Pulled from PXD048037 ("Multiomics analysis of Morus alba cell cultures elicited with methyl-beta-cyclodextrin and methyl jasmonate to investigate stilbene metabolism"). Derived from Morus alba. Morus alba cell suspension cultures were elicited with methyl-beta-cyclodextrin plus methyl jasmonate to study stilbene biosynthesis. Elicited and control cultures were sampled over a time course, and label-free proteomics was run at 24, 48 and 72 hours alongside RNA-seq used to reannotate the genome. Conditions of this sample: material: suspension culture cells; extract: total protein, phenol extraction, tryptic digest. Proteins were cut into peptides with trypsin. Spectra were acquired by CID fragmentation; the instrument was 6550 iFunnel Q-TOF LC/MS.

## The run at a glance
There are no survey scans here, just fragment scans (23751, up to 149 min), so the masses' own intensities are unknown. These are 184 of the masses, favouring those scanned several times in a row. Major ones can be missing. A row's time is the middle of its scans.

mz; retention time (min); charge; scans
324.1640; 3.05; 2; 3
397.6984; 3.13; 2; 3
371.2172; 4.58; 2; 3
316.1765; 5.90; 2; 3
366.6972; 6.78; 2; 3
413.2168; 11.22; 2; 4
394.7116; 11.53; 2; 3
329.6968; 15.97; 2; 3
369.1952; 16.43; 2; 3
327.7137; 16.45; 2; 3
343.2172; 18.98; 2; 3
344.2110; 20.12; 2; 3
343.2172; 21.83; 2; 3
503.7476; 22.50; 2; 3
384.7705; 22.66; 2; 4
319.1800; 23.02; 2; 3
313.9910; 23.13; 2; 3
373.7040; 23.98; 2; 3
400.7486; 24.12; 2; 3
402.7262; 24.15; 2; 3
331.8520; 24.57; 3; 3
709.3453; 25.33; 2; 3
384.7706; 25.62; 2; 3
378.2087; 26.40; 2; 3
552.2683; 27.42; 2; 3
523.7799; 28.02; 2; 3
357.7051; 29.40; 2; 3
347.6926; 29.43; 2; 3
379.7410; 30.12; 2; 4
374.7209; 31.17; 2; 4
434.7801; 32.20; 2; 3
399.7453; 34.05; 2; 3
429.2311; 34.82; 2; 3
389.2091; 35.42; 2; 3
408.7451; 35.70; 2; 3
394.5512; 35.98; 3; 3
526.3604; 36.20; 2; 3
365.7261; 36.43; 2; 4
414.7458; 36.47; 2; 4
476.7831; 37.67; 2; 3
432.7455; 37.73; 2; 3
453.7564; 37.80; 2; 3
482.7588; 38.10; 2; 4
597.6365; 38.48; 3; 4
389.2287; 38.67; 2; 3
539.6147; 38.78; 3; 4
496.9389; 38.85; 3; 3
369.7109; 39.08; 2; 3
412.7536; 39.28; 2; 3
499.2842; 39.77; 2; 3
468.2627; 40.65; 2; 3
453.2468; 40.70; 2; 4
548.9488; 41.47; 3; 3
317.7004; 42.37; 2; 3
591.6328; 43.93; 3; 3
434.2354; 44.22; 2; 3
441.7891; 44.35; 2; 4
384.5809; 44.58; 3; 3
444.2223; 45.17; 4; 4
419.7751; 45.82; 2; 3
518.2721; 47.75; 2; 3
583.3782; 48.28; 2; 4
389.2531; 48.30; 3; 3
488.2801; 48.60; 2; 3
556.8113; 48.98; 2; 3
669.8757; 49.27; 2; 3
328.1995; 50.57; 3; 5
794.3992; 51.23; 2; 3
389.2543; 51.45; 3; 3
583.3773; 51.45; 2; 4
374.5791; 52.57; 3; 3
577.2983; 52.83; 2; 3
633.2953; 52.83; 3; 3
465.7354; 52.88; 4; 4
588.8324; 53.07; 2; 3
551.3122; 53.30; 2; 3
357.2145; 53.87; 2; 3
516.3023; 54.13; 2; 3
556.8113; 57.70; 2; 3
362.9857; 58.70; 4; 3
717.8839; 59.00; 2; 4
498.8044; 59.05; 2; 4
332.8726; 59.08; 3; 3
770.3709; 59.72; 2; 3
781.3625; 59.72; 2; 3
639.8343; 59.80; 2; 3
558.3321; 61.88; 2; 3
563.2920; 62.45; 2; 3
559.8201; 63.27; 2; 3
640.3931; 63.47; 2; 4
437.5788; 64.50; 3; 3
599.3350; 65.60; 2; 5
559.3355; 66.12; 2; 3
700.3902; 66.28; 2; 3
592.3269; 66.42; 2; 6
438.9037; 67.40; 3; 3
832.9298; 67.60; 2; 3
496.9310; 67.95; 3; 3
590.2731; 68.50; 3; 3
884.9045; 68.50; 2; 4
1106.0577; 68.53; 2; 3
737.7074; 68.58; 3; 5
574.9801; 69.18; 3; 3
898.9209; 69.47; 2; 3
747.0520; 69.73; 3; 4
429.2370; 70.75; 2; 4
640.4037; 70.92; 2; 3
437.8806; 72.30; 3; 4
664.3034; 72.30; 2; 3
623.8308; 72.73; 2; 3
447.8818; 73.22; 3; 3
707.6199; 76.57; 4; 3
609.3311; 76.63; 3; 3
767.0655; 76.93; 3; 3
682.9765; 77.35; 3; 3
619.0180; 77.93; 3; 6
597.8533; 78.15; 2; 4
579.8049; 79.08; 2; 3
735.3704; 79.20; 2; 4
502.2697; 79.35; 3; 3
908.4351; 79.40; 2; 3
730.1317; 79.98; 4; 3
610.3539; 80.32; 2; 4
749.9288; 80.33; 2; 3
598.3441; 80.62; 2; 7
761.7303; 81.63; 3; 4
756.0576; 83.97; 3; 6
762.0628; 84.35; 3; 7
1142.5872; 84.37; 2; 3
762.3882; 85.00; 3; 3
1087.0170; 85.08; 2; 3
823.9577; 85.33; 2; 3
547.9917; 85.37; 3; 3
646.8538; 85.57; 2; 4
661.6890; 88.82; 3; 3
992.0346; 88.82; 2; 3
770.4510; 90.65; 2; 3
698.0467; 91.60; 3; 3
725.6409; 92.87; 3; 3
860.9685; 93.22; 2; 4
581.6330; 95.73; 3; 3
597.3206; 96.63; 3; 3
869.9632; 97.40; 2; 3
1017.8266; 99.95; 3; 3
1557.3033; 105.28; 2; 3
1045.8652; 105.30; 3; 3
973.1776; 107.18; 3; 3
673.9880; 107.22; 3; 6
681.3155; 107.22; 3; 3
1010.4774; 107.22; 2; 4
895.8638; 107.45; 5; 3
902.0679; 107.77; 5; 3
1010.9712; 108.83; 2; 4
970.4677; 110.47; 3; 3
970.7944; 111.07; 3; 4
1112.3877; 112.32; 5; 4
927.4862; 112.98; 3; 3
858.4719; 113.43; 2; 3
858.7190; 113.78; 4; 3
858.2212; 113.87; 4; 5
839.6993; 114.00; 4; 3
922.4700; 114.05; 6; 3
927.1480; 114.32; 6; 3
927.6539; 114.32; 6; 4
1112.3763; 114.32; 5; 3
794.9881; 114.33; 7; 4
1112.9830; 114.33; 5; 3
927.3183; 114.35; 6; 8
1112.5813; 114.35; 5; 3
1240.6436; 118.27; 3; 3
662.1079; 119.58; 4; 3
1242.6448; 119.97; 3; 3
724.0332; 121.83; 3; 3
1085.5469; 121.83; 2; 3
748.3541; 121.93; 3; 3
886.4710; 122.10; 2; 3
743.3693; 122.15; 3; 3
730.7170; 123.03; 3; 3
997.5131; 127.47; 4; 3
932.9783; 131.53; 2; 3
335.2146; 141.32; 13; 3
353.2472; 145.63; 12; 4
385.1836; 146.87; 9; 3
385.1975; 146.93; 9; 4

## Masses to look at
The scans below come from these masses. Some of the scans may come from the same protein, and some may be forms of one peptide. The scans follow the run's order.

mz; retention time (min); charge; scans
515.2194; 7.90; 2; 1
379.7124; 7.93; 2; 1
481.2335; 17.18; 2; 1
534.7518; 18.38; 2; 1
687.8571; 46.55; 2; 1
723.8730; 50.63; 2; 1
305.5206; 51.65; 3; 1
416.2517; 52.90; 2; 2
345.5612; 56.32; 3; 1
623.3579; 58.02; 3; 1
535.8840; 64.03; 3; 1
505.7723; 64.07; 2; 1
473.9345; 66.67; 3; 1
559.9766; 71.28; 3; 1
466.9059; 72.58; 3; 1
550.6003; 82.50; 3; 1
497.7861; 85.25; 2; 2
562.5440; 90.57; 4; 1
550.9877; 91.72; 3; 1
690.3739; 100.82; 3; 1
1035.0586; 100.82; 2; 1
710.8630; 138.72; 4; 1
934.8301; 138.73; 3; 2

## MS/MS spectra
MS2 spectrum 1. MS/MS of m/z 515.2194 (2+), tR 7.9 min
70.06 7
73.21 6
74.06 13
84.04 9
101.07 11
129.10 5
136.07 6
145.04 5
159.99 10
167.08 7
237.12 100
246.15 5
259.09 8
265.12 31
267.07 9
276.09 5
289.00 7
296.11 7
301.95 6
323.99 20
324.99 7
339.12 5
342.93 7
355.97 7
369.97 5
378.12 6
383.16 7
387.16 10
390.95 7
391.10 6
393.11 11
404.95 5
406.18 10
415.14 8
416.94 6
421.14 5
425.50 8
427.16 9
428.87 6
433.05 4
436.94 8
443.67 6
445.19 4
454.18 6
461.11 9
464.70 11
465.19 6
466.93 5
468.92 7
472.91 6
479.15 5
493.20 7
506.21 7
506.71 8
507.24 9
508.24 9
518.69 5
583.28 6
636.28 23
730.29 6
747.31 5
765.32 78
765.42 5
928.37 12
Proposed sequence: TYEETC[Carbamidomethyl]AR
Reliability: high
From: MORF/ORRM1/DAG-like MORF domain-containing protein (L484_003751, W9ST80, Morus notabilis)
Peak labels:
| m/z | ion |
|---|---|
| 406.18 | y3 |
| 507.24 | y4 |
| 636.28 | y5 |
| 765.32 | y6 |
| 383.16 | y6(2+) |
| 928.37 | y7 |
| 464.70 | y7(2+) |
| 265.12 | b2 |
| 747.31 | y6-H2O |
| 74.06 | a1 |
| 237.12 | a2 |
| 506.21 | precursor-H2O(2+) |
| 506.71 | precursor-NH3(2+) |
| 259.09 | int(EE) |
| 84.04 | E-H2O immonium |
| 136.07 | Y immonium |

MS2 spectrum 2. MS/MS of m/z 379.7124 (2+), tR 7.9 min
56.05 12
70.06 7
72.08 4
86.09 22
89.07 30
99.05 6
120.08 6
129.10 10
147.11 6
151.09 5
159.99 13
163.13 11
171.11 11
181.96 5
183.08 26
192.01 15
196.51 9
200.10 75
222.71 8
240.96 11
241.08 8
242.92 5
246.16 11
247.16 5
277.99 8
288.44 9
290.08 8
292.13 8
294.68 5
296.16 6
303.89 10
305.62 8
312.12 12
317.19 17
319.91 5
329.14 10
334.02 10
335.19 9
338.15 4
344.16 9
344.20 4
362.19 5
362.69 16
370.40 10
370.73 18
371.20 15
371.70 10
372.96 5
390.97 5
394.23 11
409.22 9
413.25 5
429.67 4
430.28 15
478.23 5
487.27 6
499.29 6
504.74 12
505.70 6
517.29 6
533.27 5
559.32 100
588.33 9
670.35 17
Proposed sequence: AQEIAAR
Reliability: medium
From: Far upstream element-binding protein 2 (L484_019523, W9R3G4, Morus notabilis), if the peptide is right
Peak labels:
| m/z | ion |
|---|---|
| 246.16 | y2 |
| 317.19 | y3 |
| 430.28 | y4 |
| 559.32 | y5 |
| 200.10 | b2 |
| 329.14 | b3 |
| 413.25 | y4-NH3 |
| 670.35 | y6-NH3 |
| 183.08 | b2-NH3 |
| 312.12 | b3-NH3 |
| 86.09 | L/I immonium |

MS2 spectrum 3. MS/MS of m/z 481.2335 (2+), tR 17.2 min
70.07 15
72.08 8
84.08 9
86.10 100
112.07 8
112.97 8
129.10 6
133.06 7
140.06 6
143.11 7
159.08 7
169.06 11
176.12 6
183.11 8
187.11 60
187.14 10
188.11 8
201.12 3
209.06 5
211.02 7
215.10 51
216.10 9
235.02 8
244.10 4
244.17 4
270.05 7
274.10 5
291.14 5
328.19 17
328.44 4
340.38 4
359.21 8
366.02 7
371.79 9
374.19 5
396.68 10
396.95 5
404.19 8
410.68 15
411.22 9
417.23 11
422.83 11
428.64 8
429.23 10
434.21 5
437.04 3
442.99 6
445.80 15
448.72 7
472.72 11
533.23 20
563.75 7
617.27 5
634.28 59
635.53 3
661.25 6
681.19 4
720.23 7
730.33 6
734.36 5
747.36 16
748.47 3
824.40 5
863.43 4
Proposed sequence: no peptide assigned

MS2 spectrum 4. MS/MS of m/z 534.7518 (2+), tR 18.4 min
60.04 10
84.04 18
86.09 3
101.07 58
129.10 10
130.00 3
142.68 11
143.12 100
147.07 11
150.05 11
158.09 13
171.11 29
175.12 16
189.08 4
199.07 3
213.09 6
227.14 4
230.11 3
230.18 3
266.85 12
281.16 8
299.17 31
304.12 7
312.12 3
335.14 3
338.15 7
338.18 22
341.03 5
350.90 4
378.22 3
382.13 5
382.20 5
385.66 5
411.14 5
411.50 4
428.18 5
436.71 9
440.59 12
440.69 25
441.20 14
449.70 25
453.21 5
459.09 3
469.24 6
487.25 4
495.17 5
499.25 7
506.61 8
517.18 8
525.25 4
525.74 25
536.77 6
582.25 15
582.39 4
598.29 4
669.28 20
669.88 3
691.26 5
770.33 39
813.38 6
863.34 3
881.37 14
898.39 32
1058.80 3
Proposed sequence: GIQTSEDYR
Reliability: high
From: Calreticulin (L484_004111, W9RAX3, Morus notabilis)
Peak labels:
| m/z | ion |
|---|---|
| 175.12 | y1 |
| 338.18 | y2 |
| 453.21 | y3 |
| 582.25 | y4 |
| 669.28 | y5 |
| 770.33 | y6 |
| 385.66 | y6(2+) |
| 898.39 | y7 |
| 449.70 | y7(2+) |
| 171.11 | b2 |
| 299.17 | b3 |
| 487.25 | b5 |
| 158.09 | y1-NH3 |
| 881.37 | y7-NH3 |
| 440.69 | y7-H2O(2+) |
| 281.16 | b3-H2O |
| 469.24 | b5-H2O |
| 143.12 | a2 |
| 525.74 | precursor-H2O(2+) |
| 189.08 | int(TS) |
| 230.11 | int(QT) |
| 84.04 | E-H2O immonium |
| 86.09 | L/I immonium |
| 101.07 | Q immonium |

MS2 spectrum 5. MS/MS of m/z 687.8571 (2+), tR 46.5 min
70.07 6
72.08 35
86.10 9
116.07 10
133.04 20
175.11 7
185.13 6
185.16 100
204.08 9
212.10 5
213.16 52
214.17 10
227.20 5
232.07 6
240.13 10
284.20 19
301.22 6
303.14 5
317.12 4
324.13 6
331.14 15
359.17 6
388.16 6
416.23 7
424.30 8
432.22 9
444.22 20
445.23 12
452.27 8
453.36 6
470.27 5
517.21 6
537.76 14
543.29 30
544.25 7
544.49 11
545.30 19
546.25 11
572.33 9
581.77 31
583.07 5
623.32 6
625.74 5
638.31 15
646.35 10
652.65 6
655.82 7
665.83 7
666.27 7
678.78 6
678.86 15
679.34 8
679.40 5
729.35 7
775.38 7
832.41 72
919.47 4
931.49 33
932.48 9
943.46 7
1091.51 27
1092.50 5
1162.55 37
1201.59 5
Proposed sequence: VIAC[Carbamidomethyl]VGETLEQR
Reliability: high
From: Triosephosphate isomerase, cytosolic (L484_010743, W9S728, Morus notabilis)
Peak labels:
| m/z | ion |
|---|---|
| 432.22 | y3 |
| 545.30 | y4 |
| 646.35 | y5 |
| 775.38 | y6 |
| 832.41 | y7 |
| 931.49 | y8 |
| 1091.51 | y9 |
| 546.25 | y9(2+) |
| 1162.55 | y10 |
| 581.77 | y10(2+) |
| 638.31 | y11(2+) |
| 213.16 | b2 |
| 284.20 | b3 |
| 444.22 | b4 |
| 543.29 | b5 |
| 729.35 | b7 |
| 537.76 | y9-NH3(2+) |
| 185.16 | a2 |
| 416.23 | a4 |
| 678.86 | precursor-H2O(2+) |
| 679.34 | precursor-NH3(2+) |
| 204.08 | int(AC[Carbamidomethyl]-CO) |
| 232.07 | int(AC[Carbamidomethyl]) |
| 331.14 | int(AC[Carbamidomethyl]V) |
| 388.16 | int(AC[Carbamidomethyl]VG) |
| 72.08 | V immonium |
| 86.10 | L/I immonium |
| 133.04 | C(cam) immonium |

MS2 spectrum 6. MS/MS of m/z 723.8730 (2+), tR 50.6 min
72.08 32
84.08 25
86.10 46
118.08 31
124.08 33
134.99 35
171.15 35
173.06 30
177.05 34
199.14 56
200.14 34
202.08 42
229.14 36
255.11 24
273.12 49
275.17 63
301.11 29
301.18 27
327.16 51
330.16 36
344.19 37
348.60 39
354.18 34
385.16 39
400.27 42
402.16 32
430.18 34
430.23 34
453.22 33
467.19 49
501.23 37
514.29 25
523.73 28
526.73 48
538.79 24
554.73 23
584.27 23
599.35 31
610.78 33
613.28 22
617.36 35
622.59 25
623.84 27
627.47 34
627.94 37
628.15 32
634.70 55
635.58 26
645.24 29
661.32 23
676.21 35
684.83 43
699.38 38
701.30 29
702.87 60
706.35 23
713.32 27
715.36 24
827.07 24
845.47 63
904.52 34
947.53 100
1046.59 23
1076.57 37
Proposed sequence: [Carbamyl]-EAGTTVEVVAAQTK
Reliability: very low
From: Triosephosphate isomerase, cytosolic (L484_010743, W9S728, Morus notabilis), if the peptide is right
Peak labels:
| m/z | ion |
|---|---|
| 617.36 | y6 |
| 845.47 | y8 |
| 173.06 | b1 |
| 301.11 | b3 |
| 402.16 | b4 |
| 430.23 | y4-NH3 |
| 599.35 | y6-H2O |
| 514.29 | y10-H2O(2+) |
| 584.27 | b6-H2O |
| 713.32 | b7-H2O |
| 273.12 | a3 |
| 715.36 | precursor-NH3(2+) |
| 72.08 | V immonium |
| 84.08 | K-NH3 immonium |

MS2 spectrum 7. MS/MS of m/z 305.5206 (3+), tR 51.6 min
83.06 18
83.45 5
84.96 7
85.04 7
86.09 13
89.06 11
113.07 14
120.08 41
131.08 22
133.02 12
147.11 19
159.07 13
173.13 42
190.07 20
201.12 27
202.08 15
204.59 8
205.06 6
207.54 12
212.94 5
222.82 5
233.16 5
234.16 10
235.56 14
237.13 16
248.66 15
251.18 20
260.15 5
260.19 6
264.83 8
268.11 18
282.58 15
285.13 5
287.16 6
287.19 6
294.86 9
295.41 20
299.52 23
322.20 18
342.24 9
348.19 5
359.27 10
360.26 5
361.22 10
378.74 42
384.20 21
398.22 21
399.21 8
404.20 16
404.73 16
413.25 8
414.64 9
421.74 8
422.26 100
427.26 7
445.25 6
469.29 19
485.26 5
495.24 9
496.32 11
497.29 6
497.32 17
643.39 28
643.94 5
Proposed sequence: ASLFHVLK
Reliability: high
From: Ubiquinone biosynthesis protein (L484_003546, W9RUP4, Morus notabilis)
Peak labels:
| m/z | ion |
|---|---|
| 147.11 | y1 |
| 260.19 | y2 |
| 359.27 | y3 |
| 496.32 | y4 |
| 248.66 | y4(2+) |
| 643.39 | y5 |
| 322.20 | y5(2+) |
| 378.74 | y6(2+) |
| 422.26 | y7(2+) |
| 159.07 | b2 |
| 342.24 | y3-NH3 |
| 413.25 | y7-H2O(2+) |
| 131.08 | a2 |
| 299.52 | precursor-H2O(3+) |
| 384.20 | int(FHV) |
| 398.22 | int(LFH) |
| 497.29 | int(LFHV) |
| 86.09 | L/I immonium |
| 120.08 | F immonium |

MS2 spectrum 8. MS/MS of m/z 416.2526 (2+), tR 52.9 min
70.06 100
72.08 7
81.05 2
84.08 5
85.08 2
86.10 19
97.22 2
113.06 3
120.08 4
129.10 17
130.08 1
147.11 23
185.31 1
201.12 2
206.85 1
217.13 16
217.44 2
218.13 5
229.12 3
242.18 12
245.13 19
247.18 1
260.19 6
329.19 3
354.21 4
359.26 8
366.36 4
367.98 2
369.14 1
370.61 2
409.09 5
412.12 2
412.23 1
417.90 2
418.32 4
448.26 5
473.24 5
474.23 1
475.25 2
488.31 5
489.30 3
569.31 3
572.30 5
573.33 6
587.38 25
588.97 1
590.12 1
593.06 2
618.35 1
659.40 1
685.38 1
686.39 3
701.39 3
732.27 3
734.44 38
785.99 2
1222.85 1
Proposed sequence: PFVEVLK
Reliability: fairly high
Peak labels:
| m/z | ion |
|---|---|
| 147.11 | y1 |
| 260.19 | y2 |
| 359.26 | y3 |
| 488.31 | y4 |
| 587.38 | y5 |
| 734.44 | y6 |
| 245.13 | b2 |
| 473.24 | b4 |
| 572.30 | b5 |
| 685.38 | b6 |
| 129.10 | y1-H2O |
| 130.08 | y1-NH3 |
| 242.18 | y2-H2O |
| 217.13 | a2 |
| 201.12 | int(VE-CO) |
| 229.12 | int(VE) |
| 475.25 | int(FVEV) |
| 70.06 | P immonium |
| 72.08 | V immonium |
| 84.08 | K-NH3 immonium |
| 86.10 | L/I immonium |
| 120.08 | F immonium |

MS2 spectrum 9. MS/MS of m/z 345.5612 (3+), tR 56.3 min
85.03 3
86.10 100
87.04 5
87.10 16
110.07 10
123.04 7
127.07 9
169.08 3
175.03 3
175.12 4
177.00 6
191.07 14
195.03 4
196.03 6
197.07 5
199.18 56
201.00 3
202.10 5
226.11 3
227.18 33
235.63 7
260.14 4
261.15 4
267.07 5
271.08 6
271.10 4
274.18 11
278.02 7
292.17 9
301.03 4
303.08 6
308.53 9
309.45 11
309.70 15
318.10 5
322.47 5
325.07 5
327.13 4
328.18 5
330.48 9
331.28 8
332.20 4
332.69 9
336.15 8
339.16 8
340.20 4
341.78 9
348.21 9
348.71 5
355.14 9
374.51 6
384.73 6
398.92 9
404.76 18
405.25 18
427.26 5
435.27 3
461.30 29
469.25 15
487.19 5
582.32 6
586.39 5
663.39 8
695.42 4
Proposed sequence: ILLLLHANK
Reliability: high
From: Signal recognition particle subunit SRP72 (L484_027586, W9S180, Morus notabilis)
Peak labels:
| m/z | ion |
|---|---|
| 261.15 | y2 |
| 332.20 | y3 |
| 469.25 | y4 |
| 582.32 | y5 |
| 695.42 | y6 |
| 348.21 | y6(2+) |
| 404.76 | y7(2+) |
| 461.30 | y8(2+) |
| 227.18 | b2 |
| 199.18 | a2 |
| 86.10 | L/I immonium |
| 110.07 | H immonium |
| 87.10 | L/I immonium M+1 |

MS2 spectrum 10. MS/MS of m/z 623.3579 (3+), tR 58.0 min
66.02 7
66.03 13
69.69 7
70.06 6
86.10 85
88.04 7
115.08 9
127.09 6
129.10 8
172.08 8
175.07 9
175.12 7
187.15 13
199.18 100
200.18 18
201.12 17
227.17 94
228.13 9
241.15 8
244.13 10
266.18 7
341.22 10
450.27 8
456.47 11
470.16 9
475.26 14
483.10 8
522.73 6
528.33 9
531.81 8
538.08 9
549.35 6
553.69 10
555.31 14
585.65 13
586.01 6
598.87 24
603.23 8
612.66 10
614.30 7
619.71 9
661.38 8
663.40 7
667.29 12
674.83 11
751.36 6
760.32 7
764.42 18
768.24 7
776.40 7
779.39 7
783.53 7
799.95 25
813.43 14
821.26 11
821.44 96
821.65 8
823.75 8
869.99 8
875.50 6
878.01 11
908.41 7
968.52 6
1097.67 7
Proposed sequence: IINSDEVQSVVRPIKK[Carbamyl]
Reliability: very low
Alternatives: IINSDEVQSVVRPIK[Carbamyl]K (very low)
From: 60S ribosomal protein L4 (L484_003849, W9S2S7, Morus notabilis), if the peptide is right
Peak labels under the best match:
| m/z | ion |
|---|---|
| 1097.67 | y9 |
| 598.87 | y10(2+) |
| 663.40 | y11(2+) |
| 764.42 | y13(2+) |
| 821.44 | y14(2+) |
| 227.17 | b2 |
| 341.22 | b3 |
| 199.18 | a2 |
| 228.13 | int(IN) |
| 70.06 | P immonium |
| 86.10 | L/I immonium |

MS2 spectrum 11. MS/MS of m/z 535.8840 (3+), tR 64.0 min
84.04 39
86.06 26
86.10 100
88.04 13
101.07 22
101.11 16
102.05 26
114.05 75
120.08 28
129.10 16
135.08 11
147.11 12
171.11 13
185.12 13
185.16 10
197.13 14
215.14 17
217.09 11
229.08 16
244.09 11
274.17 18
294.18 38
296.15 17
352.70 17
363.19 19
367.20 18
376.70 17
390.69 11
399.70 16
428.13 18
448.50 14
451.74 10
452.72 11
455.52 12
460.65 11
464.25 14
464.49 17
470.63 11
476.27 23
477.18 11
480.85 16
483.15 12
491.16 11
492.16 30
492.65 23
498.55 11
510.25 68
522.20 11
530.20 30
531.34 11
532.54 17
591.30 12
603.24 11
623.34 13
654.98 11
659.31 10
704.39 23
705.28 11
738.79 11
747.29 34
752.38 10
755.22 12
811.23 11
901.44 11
Proposed sequence: unidentified

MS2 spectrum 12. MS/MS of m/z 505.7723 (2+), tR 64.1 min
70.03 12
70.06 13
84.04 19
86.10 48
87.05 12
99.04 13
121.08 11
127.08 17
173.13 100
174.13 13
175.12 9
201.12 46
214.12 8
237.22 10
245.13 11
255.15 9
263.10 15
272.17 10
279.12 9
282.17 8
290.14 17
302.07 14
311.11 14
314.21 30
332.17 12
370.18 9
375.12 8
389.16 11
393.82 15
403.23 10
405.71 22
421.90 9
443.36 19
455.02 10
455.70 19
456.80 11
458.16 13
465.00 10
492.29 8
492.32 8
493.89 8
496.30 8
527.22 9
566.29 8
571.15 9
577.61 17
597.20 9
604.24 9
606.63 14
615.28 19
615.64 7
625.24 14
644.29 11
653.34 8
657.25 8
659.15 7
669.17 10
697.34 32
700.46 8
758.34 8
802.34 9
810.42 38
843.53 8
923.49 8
Proposed sequence: SIIMYLDR
Reliability: high
From: phosphoglycerate mutase (2,3-diphosphoglycerate-dependent) (L484_016595, W9QVZ8, Morus notabilis)
Peak labels:
| m/z | ion |
|---|---|
| 175.12 | y1 |
| 403.23 | y3 |
| 566.29 | y4 |
| 697.34 | y5 |
| 810.42 | y6 |
| 405.71 | y6(2+) |
| 923.49 | y7 |
| 201.12 | b2 |
| 314.21 | b3 |
| 173.13 | a2 |
| 86.10 | L/I immonium |

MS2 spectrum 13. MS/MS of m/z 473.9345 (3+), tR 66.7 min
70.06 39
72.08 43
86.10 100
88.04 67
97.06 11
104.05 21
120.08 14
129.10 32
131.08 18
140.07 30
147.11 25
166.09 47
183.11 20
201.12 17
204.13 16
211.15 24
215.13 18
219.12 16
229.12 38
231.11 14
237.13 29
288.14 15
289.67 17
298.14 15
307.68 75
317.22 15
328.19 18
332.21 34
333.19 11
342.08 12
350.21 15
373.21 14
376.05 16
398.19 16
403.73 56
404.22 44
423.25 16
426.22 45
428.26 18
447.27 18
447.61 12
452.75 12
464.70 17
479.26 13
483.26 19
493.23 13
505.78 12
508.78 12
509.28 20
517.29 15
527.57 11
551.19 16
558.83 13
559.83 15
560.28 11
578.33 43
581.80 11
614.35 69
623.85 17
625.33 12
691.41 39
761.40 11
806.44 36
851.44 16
Proposed sequence: IVHIDIDPAEIGK
Reliability: high
From: Acetolactate synthase (L484_001099, W9R5V6, Morus notabilis)
Peak labels:
| m/z | ion |
|---|---|
| 147.11 | y1 |
| 204.13 | y2 |
| 317.22 | y3 |
| 517.29 | y5 |
| 614.35 | y6 |
| 307.68 | y6(2+) |
| 350.21 | b3 |
| 578.33 | b5 |
| 289.67 | b5(2+) |
| 691.41 | b6 |
| 806.44 | b7 |
| 403.73 | b7(2+) |
| 129.10 | y1-H2O |
| 428.26 | y4-H2O |
| 332.21 | b3-H2O |
| 201.12 | int(ID-CO) |
| 229.12 | int(ID) |
| 298.14 | int(PAE) |
| 479.26 | int(HIDI) |
| 70.06 | P immonium |
| 72.08 | V immonium |
| 86.10 | L/I immonium |
| 88.04 | D immonium |

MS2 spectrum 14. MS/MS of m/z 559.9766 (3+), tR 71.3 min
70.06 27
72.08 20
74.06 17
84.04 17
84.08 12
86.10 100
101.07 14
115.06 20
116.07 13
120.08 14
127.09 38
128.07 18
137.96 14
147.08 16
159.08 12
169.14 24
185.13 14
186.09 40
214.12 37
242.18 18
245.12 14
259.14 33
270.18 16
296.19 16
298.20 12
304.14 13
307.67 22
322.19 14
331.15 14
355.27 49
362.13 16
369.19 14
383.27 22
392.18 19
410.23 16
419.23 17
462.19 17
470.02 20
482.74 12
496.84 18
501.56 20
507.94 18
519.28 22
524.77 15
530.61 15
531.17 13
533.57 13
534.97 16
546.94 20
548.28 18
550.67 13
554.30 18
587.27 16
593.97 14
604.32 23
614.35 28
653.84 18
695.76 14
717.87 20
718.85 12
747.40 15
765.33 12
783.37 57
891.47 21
Proposed sequence: no confident match

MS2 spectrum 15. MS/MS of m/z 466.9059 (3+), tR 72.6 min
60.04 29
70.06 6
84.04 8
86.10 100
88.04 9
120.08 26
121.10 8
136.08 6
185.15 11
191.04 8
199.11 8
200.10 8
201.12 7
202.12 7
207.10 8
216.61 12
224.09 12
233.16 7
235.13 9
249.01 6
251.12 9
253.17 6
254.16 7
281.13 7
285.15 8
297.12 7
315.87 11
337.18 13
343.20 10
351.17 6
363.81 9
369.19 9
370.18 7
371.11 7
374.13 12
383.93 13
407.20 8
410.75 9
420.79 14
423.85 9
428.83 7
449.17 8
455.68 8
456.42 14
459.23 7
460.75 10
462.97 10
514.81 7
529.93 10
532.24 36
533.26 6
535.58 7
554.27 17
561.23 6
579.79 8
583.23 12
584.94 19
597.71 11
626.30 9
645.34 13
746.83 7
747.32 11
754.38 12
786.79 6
Proposed sequence: RPDYISLFMEK
Reliability: high
From: superoxide dismutase (A0A6G8IS20, Morus alba)
Peak labels:
| m/z | ion |
|---|---|
| 407.20 | y3 |
| 554.27 | y4 |
| 754.38 | y6 |
| 254.16 | b2 |
| 369.19 | b3 |
| 532.24 | b4 |
| 645.34 | b5 |
| 351.17 | b3-H2O |
| 60.04 | S immonium |
| 70.06 | P immonium |
| 84.04 | E-H2O immonium |
| 86.10 | L/I immonium |
| 88.04 | D immonium |
| 120.08 | F immonium |
| 136.08 | Y immonium |

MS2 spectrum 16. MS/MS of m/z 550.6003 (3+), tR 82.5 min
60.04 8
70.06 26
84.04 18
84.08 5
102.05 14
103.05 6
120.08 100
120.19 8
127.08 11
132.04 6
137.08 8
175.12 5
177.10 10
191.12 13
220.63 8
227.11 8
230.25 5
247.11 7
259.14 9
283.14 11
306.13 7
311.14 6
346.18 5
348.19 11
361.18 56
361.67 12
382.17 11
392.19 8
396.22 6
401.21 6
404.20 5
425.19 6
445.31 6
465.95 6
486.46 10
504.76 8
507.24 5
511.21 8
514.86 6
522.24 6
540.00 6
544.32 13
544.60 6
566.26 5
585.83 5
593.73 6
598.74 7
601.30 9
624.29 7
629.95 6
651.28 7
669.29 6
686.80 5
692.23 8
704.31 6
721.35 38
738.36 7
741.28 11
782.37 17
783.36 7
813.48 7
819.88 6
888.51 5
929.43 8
Proposed sequence: FYAISAEFPEFSNK
Reliability: fairly high
From: Calreticulin (L484_004111, W9RAX3, Morus notabilis)
Peak labels:
| m/z | ion |
|---|---|
| 348.19 | y3 |
| 624.29 | y5 |
| 721.35 | y6 |
| 361.18 | y6(2+) |
| 311.14 | b2 |
| 382.17 | b3 |
| 782.37 | b7 |
| 929.43 | b8 |
| 704.31 | y6-NH3 |
| 544.60 | precursor-H2O(3+) |
| 60.04 | S immonium |
| 70.06 | P immonium |
| 84.04 | E-H2O immonium |
| 84.08 | K-NH3 immonium |
| 102.05 | E immonium |
| 120.08 | F immonium |

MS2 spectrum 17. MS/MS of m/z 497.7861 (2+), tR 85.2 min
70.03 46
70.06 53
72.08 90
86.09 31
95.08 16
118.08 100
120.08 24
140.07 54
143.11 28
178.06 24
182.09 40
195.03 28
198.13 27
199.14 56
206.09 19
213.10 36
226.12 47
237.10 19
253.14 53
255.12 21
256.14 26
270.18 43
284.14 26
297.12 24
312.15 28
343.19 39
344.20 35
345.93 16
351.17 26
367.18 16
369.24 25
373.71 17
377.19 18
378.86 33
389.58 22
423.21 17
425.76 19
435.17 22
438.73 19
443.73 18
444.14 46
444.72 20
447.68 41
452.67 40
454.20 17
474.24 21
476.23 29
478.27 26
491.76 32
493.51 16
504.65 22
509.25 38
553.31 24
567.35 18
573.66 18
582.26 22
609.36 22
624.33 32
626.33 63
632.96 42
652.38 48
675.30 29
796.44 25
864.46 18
Proposed sequence: VVAVPWPQV
Reliability: fairly high
From: Phytocyanin domain-containing protein (L484_026102, W9R807, Morus notabilis)
Peak labels:
| m/z | ion |
|---|---|
| 118.08 | y1 |
| 343.19 | y3 |
| 626.33 | y5 |
| 199.14 | b2 |
| 270.18 | b3 |
| 369.24 | b4 |
| 652.38 | b6 |
| 70.06 | P immonium |
| 72.08 | V immonium |

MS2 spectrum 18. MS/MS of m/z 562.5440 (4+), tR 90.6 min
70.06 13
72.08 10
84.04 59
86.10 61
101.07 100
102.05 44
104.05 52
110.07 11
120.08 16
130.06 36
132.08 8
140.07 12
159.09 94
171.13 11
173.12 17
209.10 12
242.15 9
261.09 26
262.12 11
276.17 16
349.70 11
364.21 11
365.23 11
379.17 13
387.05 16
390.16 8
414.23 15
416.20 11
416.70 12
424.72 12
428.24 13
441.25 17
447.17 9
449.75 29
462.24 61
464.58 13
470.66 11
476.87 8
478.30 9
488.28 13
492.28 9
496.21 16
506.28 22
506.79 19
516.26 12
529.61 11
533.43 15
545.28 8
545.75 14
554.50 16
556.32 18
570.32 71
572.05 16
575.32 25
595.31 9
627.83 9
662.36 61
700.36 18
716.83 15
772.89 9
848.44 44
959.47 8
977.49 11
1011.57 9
Proposed sequence: AHAVHPITALQMEWSLWTR
Reliability: high
From: Putative aldo-keto reductase 1 (L484_024588, W9RQW4, Morus notabilis)
Peak labels:
| m/z | ion |
|---|---|
| 276.17 | y2 |
| 462.24 | y3 |
| 575.32 | y4 |
| 662.36 | y5 |
| 848.44 | y6 |
| 424.72 | y6(2+) |
| 977.49 | y7 |
| 209.10 | b2 |
| 516.26 | b5 |
| 414.23 | b8(2+) |
| 449.75 | b9(2+) |
| 1011.57 | b10 |
| 570.32 | b11(2+) |
| 700.36 | b13(2+) |
| 959.47 | y7-H2O |
| 595.31 | b6-H2O |
| 242.15 | int(LQ) |
| 261.09 | int(ME) |
| 70.06 | P immonium |
| 72.08 | V immonium |
| 84.04 | E-H2O immonium |
| 86.10 | L/I immonium |
| 101.07 | Q immonium |
| 102.05 | E immonium |
| 104.05 | M immonium |
| 110.07 | H immonium |
| 159.09 | W immonium |

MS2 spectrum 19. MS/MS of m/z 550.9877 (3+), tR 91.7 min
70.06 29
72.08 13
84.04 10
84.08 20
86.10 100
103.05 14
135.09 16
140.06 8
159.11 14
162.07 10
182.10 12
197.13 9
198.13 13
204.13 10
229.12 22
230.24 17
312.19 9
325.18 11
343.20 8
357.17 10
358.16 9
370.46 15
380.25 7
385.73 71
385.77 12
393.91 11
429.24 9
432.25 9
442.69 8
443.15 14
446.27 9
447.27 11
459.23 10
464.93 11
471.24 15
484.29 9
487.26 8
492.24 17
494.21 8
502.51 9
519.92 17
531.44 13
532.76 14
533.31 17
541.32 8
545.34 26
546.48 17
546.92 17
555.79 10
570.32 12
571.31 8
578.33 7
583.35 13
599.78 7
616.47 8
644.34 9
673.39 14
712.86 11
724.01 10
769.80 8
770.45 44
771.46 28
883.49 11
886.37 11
Proposed sequence: ELDLVPTIPQVSIAR
Reliability: high
From: Ferritin (L484_006935, W9QDL9, Morus notabilis)
Peak labels:
| m/z | ion |
|---|---|
| 446.27 | y4 |
| 545.34 | y5 |
| 673.39 | y6 |
| 770.45 | y7 |
| 385.73 | y7(2+) |
| 541.32 | y10(2+) |
| 358.16 | b3 |
| 471.24 | b4 |
| 570.32 | b5 |
| 429.24 | y4-NH3 |
| 312.19 | int(PTI) |
| 325.18 | int(PQV) |
| 70.06 | P immonium |
| 72.08 | V immonium |
| 84.04 | E-H2O immonium |
| 86.10 | L/I immonium |

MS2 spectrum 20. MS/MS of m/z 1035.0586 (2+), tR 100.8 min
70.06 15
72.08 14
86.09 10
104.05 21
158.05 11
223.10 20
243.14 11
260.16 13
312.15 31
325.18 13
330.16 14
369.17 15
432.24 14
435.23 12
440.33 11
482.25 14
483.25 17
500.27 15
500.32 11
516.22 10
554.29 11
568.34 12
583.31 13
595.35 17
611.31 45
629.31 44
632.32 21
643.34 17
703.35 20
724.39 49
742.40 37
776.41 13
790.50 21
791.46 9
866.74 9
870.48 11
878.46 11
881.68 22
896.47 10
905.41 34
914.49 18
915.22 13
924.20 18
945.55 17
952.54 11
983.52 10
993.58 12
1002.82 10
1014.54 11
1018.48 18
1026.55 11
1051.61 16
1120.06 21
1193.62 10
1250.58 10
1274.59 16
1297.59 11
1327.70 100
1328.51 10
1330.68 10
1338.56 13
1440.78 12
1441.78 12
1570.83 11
Proposed sequence: IESVAELPLVISDAAEGVEK
Reliability: high
From: 60S ribosomal protein L4 (L484_003849, W9S2S7, Morus notabilis)
Peak labels:
| m/z | ion |
|---|---|
| 432.24 | y4 |
| 632.32 | y6 |
| 703.35 | y7 |
| 905.41 | y9 |
| 1018.48 | y10 |
| 1327.70 | y13 |
| 1440.78 | y14 |
| 870.48 | y17(2+) |
| 243.14 | b2 |
| 330.16 | b3 |
| 500.27 | b5 |
| 629.31 | b6 |
| 742.40 | b7 |
| 952.54 | b9 |
| 1051.61 | b10 |
| 776.41 | y15-H2O(2+) |
| 312.15 | b3-H2O |
| 482.25 | b5-H2O |
| 611.31 | b6-H2O |
| 724.39 | b7-H2O |
| 1026.55 | precursor-NH3(2+) |
| 70.06 | P immonium |
| 72.08 | V immonium |
| 86.09 | L/I immonium |
| 1441.78 | y14 M+1 |

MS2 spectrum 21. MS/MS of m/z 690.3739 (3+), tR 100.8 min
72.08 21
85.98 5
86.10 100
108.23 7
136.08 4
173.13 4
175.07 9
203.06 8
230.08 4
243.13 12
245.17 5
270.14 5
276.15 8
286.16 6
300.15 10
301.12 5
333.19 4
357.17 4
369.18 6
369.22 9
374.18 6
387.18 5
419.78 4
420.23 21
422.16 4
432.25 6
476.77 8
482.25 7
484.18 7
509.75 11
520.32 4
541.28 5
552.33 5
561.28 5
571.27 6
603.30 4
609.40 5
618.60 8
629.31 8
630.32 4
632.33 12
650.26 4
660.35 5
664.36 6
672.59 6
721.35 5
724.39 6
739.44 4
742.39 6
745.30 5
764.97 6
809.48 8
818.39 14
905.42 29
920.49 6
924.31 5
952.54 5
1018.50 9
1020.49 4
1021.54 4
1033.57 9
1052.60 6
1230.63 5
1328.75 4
The same neutral mass as scan 20, at another charge and at about the same time. Recurring here: that scan's b2, b6, b7, b9, y4, y6, y9 and y10.
Proposed sequence: IESVAELPLVISDAAEGVEK
Reliability: high
From: 60S ribosomal protein L4 (L484_003849, W9S2S7, Morus notabilis)
Peak labels:
| m/z | ion |
|---|---|
| 276.15 | y2 |
| 432.25 | y4 |
| 561.28 | y5 |
| 632.33 | y6 |
| 818.39 | y8 |
| 905.42 | y9 |
| 1018.50 | y10 |
| 509.75 | y10(2+) |
| 664.36 | y13(2+) |
| 243.13 | b2 |
| 629.31 | b6 |
| 742.39 | b7 |
| 952.54 | b9 |
| 482.25 | b5-H2O |
| 724.39 | b7-H2O |
| 1033.57 | b10-H2O |
| 175.07 | int(SD-CO) |
| 203.06 | int(SD) |
| 300.15 | int(VAE) |
| 357.17 | int(AEGV) |
| 72.08 | V immonium |
| 86.10 | L/I immonium |

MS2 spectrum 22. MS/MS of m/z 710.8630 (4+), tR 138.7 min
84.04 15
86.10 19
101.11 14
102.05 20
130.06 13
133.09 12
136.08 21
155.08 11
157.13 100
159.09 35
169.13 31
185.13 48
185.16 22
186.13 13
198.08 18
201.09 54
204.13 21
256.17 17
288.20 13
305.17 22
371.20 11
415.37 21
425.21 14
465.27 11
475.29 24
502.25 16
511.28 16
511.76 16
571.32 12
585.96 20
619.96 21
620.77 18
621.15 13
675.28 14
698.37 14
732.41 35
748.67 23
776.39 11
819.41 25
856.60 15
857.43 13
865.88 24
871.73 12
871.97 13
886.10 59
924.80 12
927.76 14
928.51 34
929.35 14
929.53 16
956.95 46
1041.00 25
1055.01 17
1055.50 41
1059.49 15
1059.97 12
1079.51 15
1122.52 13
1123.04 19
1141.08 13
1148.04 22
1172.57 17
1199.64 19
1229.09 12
Proposed sequence: AIAELVSDWTNVVLAYEPVWAIGTGK, carrying a potassium ion in place of a proton (+37.956 Da) at an undetermined site
Reliability: very low
From: Triosephosphate isomerase, cytosolic (L484_010743, W9S728, Morus notabilis), if the peptide is right
Peak labels:
| m/z | ion |
|---|---|
| 204.13 | y2 |
| 475.29 | y5 |
| 732.41 | y7 |
| 928.51 | y9 |
| 1122.52 | y20(2+) |
| 185.13 | b2 |
| 256.17 | b3 |
| 157.13 | a2 |
| 84.04 | E-H2O immonium |
| 86.10 | L/I immonium |
| 101.11 | K immonium |
| 136.08 | Y immonium |
| 159.09 | W immonium |

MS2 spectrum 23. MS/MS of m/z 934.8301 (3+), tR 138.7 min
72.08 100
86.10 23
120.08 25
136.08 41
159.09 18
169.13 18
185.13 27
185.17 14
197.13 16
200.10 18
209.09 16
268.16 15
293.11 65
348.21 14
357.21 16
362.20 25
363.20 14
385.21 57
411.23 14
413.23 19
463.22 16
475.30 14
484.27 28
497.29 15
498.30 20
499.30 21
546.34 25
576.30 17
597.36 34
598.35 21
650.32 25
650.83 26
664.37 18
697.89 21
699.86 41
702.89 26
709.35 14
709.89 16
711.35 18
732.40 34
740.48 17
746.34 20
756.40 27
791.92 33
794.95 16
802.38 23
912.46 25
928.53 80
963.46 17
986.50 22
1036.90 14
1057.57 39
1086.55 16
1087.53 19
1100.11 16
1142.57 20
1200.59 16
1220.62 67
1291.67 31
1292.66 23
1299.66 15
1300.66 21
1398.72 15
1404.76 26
Proposed sequence: AIAELVSDWTNVVLAYEPVWAIGTGK
Reliability: high
From: Triosephosphate isomerase, cytosolic (L484_010743, W9S728, Morus notabilis)
Peak labels:
| m/z | ion |
|---|---|
| 362.20 | y4 |
| 475.30 | y5 |
| 546.34 | y6 |
| 732.40 | y7 |
| 928.53 | y9 |
| 1057.57 | y10 |
| 1220.62 | y11 |
| 1291.67 | y12 |
| 1404.76 | y13 |
| 702.89 | y13(2+) |
| 185.13 | b2 |
| 385.21 | b4 |
| 498.30 | b5 |
| 597.36 | b6 |
| 1086.55 | b10 |
| 1200.59 | b11 |
| 1299.66 | b12 |
| 1398.72 | b13 |
| 1300.66 | y24-H2O(2+) |
| 357.21 | a4 |
| 169.13 | int(PV-CO) |
| 197.13 | int(PV) |
| 293.11 | int(YE) |
| 72.08 | V immonium |
| 86.10 | L/I immonium |
| 136.08 | Y immonium |
| 159.09 | W immonium |

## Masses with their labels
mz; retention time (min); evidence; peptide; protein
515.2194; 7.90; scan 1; TYEETC[Carbamidomethyl]AR; MORF/ORRM1/DAG-like MORF domain-containing protein (W9ST80)
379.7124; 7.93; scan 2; AQEIAAR (uncertain); Far upstream element-binding protein 2 (W9R3G4), if the peptide is right
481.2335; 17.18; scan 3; not assigned; -
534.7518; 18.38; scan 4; GIQTSEDYR; Calreticulin (W9RAX3)
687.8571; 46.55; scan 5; VIAC[Carbamidomethyl]VGETLEQR; Triosephosphate isomerase, cytosolic (W9S728)
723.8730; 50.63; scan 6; [Carbamyl]-EAGTTVEVVAAQTK (only a guess); Triosephosphate isomerase, cytosolic (W9S728), if the peptide is right
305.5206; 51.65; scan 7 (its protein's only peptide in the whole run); ASLFHVLK; Ubiquinone biosynthesis protein (W9RUP4) (rests on one peptide)
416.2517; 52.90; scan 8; PFVEVLK; -
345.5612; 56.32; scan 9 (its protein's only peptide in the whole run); ILLLLHANK; Signal recognition particle subunit SRP72 (W9S180) (rests on one peptide)
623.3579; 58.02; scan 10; IINSDEVQSVVRPIKK[Carbamyl] (only a guess); 60S ribosomal protein L4 (W9S2S7), if the peptide is right
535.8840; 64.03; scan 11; not assigned; -
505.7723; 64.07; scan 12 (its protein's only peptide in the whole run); SIIMYLDR; phosphoglycerate mutase (2,3-diphosphoglycerate-dependent) (W9QVZ8) (rests on one peptide)
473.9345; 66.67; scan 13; IVHIDIDPAEIGK; Acetolactate synthase (W9R5V6)
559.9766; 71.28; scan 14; not assigned; -
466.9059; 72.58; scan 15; RPDYISLFMEK; superoxide dismutase (A0A6G8IS20)
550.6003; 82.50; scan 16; FYAISAEFPEFSNK; Calreticulin (W9RAX3)
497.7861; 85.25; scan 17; VVAVPWPQV; Phytocyanin domain-containing protein (W9R807)
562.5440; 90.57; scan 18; AHAVHPITALQMEWSLWTR; Putative aldo-keto reductase 1 (W9RQW4)
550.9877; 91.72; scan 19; ELDLVPTIPQVSIAR; Ferritin (W9QDL9)
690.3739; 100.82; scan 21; IESVAELPLVISDAAEGVEK; 60S ribosomal protein L4 (W9S2S7)
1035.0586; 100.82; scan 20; IESVAELPLVISDAAEGVEK; 60S ribosomal protein L4 (W9S2S7)
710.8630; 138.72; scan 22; AIAELVSDWTNVVLAYEPVWAIGTGK plus a potassium ion in place of a proton (+37.956 Da), site not determined (only a guess); Triosephosphate isomerase, cytosolic (W9S728), if the peptide is right
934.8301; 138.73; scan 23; AIAELVSDWTNVVLAYEPVWAIGTGK; Triosephosphate isomerase, cytosolic (W9S728)

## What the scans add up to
- Scans 4 and 16: 2 peptides of Calreticulin (L484_004111, W9RAX3, Morus notabilis). These scans cover residues 71-93 of its 438 residues.
- Scans 5 and 23: 2 peptides of Triosephosphate isomerase, cytosolic (L484_010743, W9S728, Morus notabilis). These scans cover residues 124-135 and 150-175 of its 254 residues. Scans 6 and 22 may belong here too.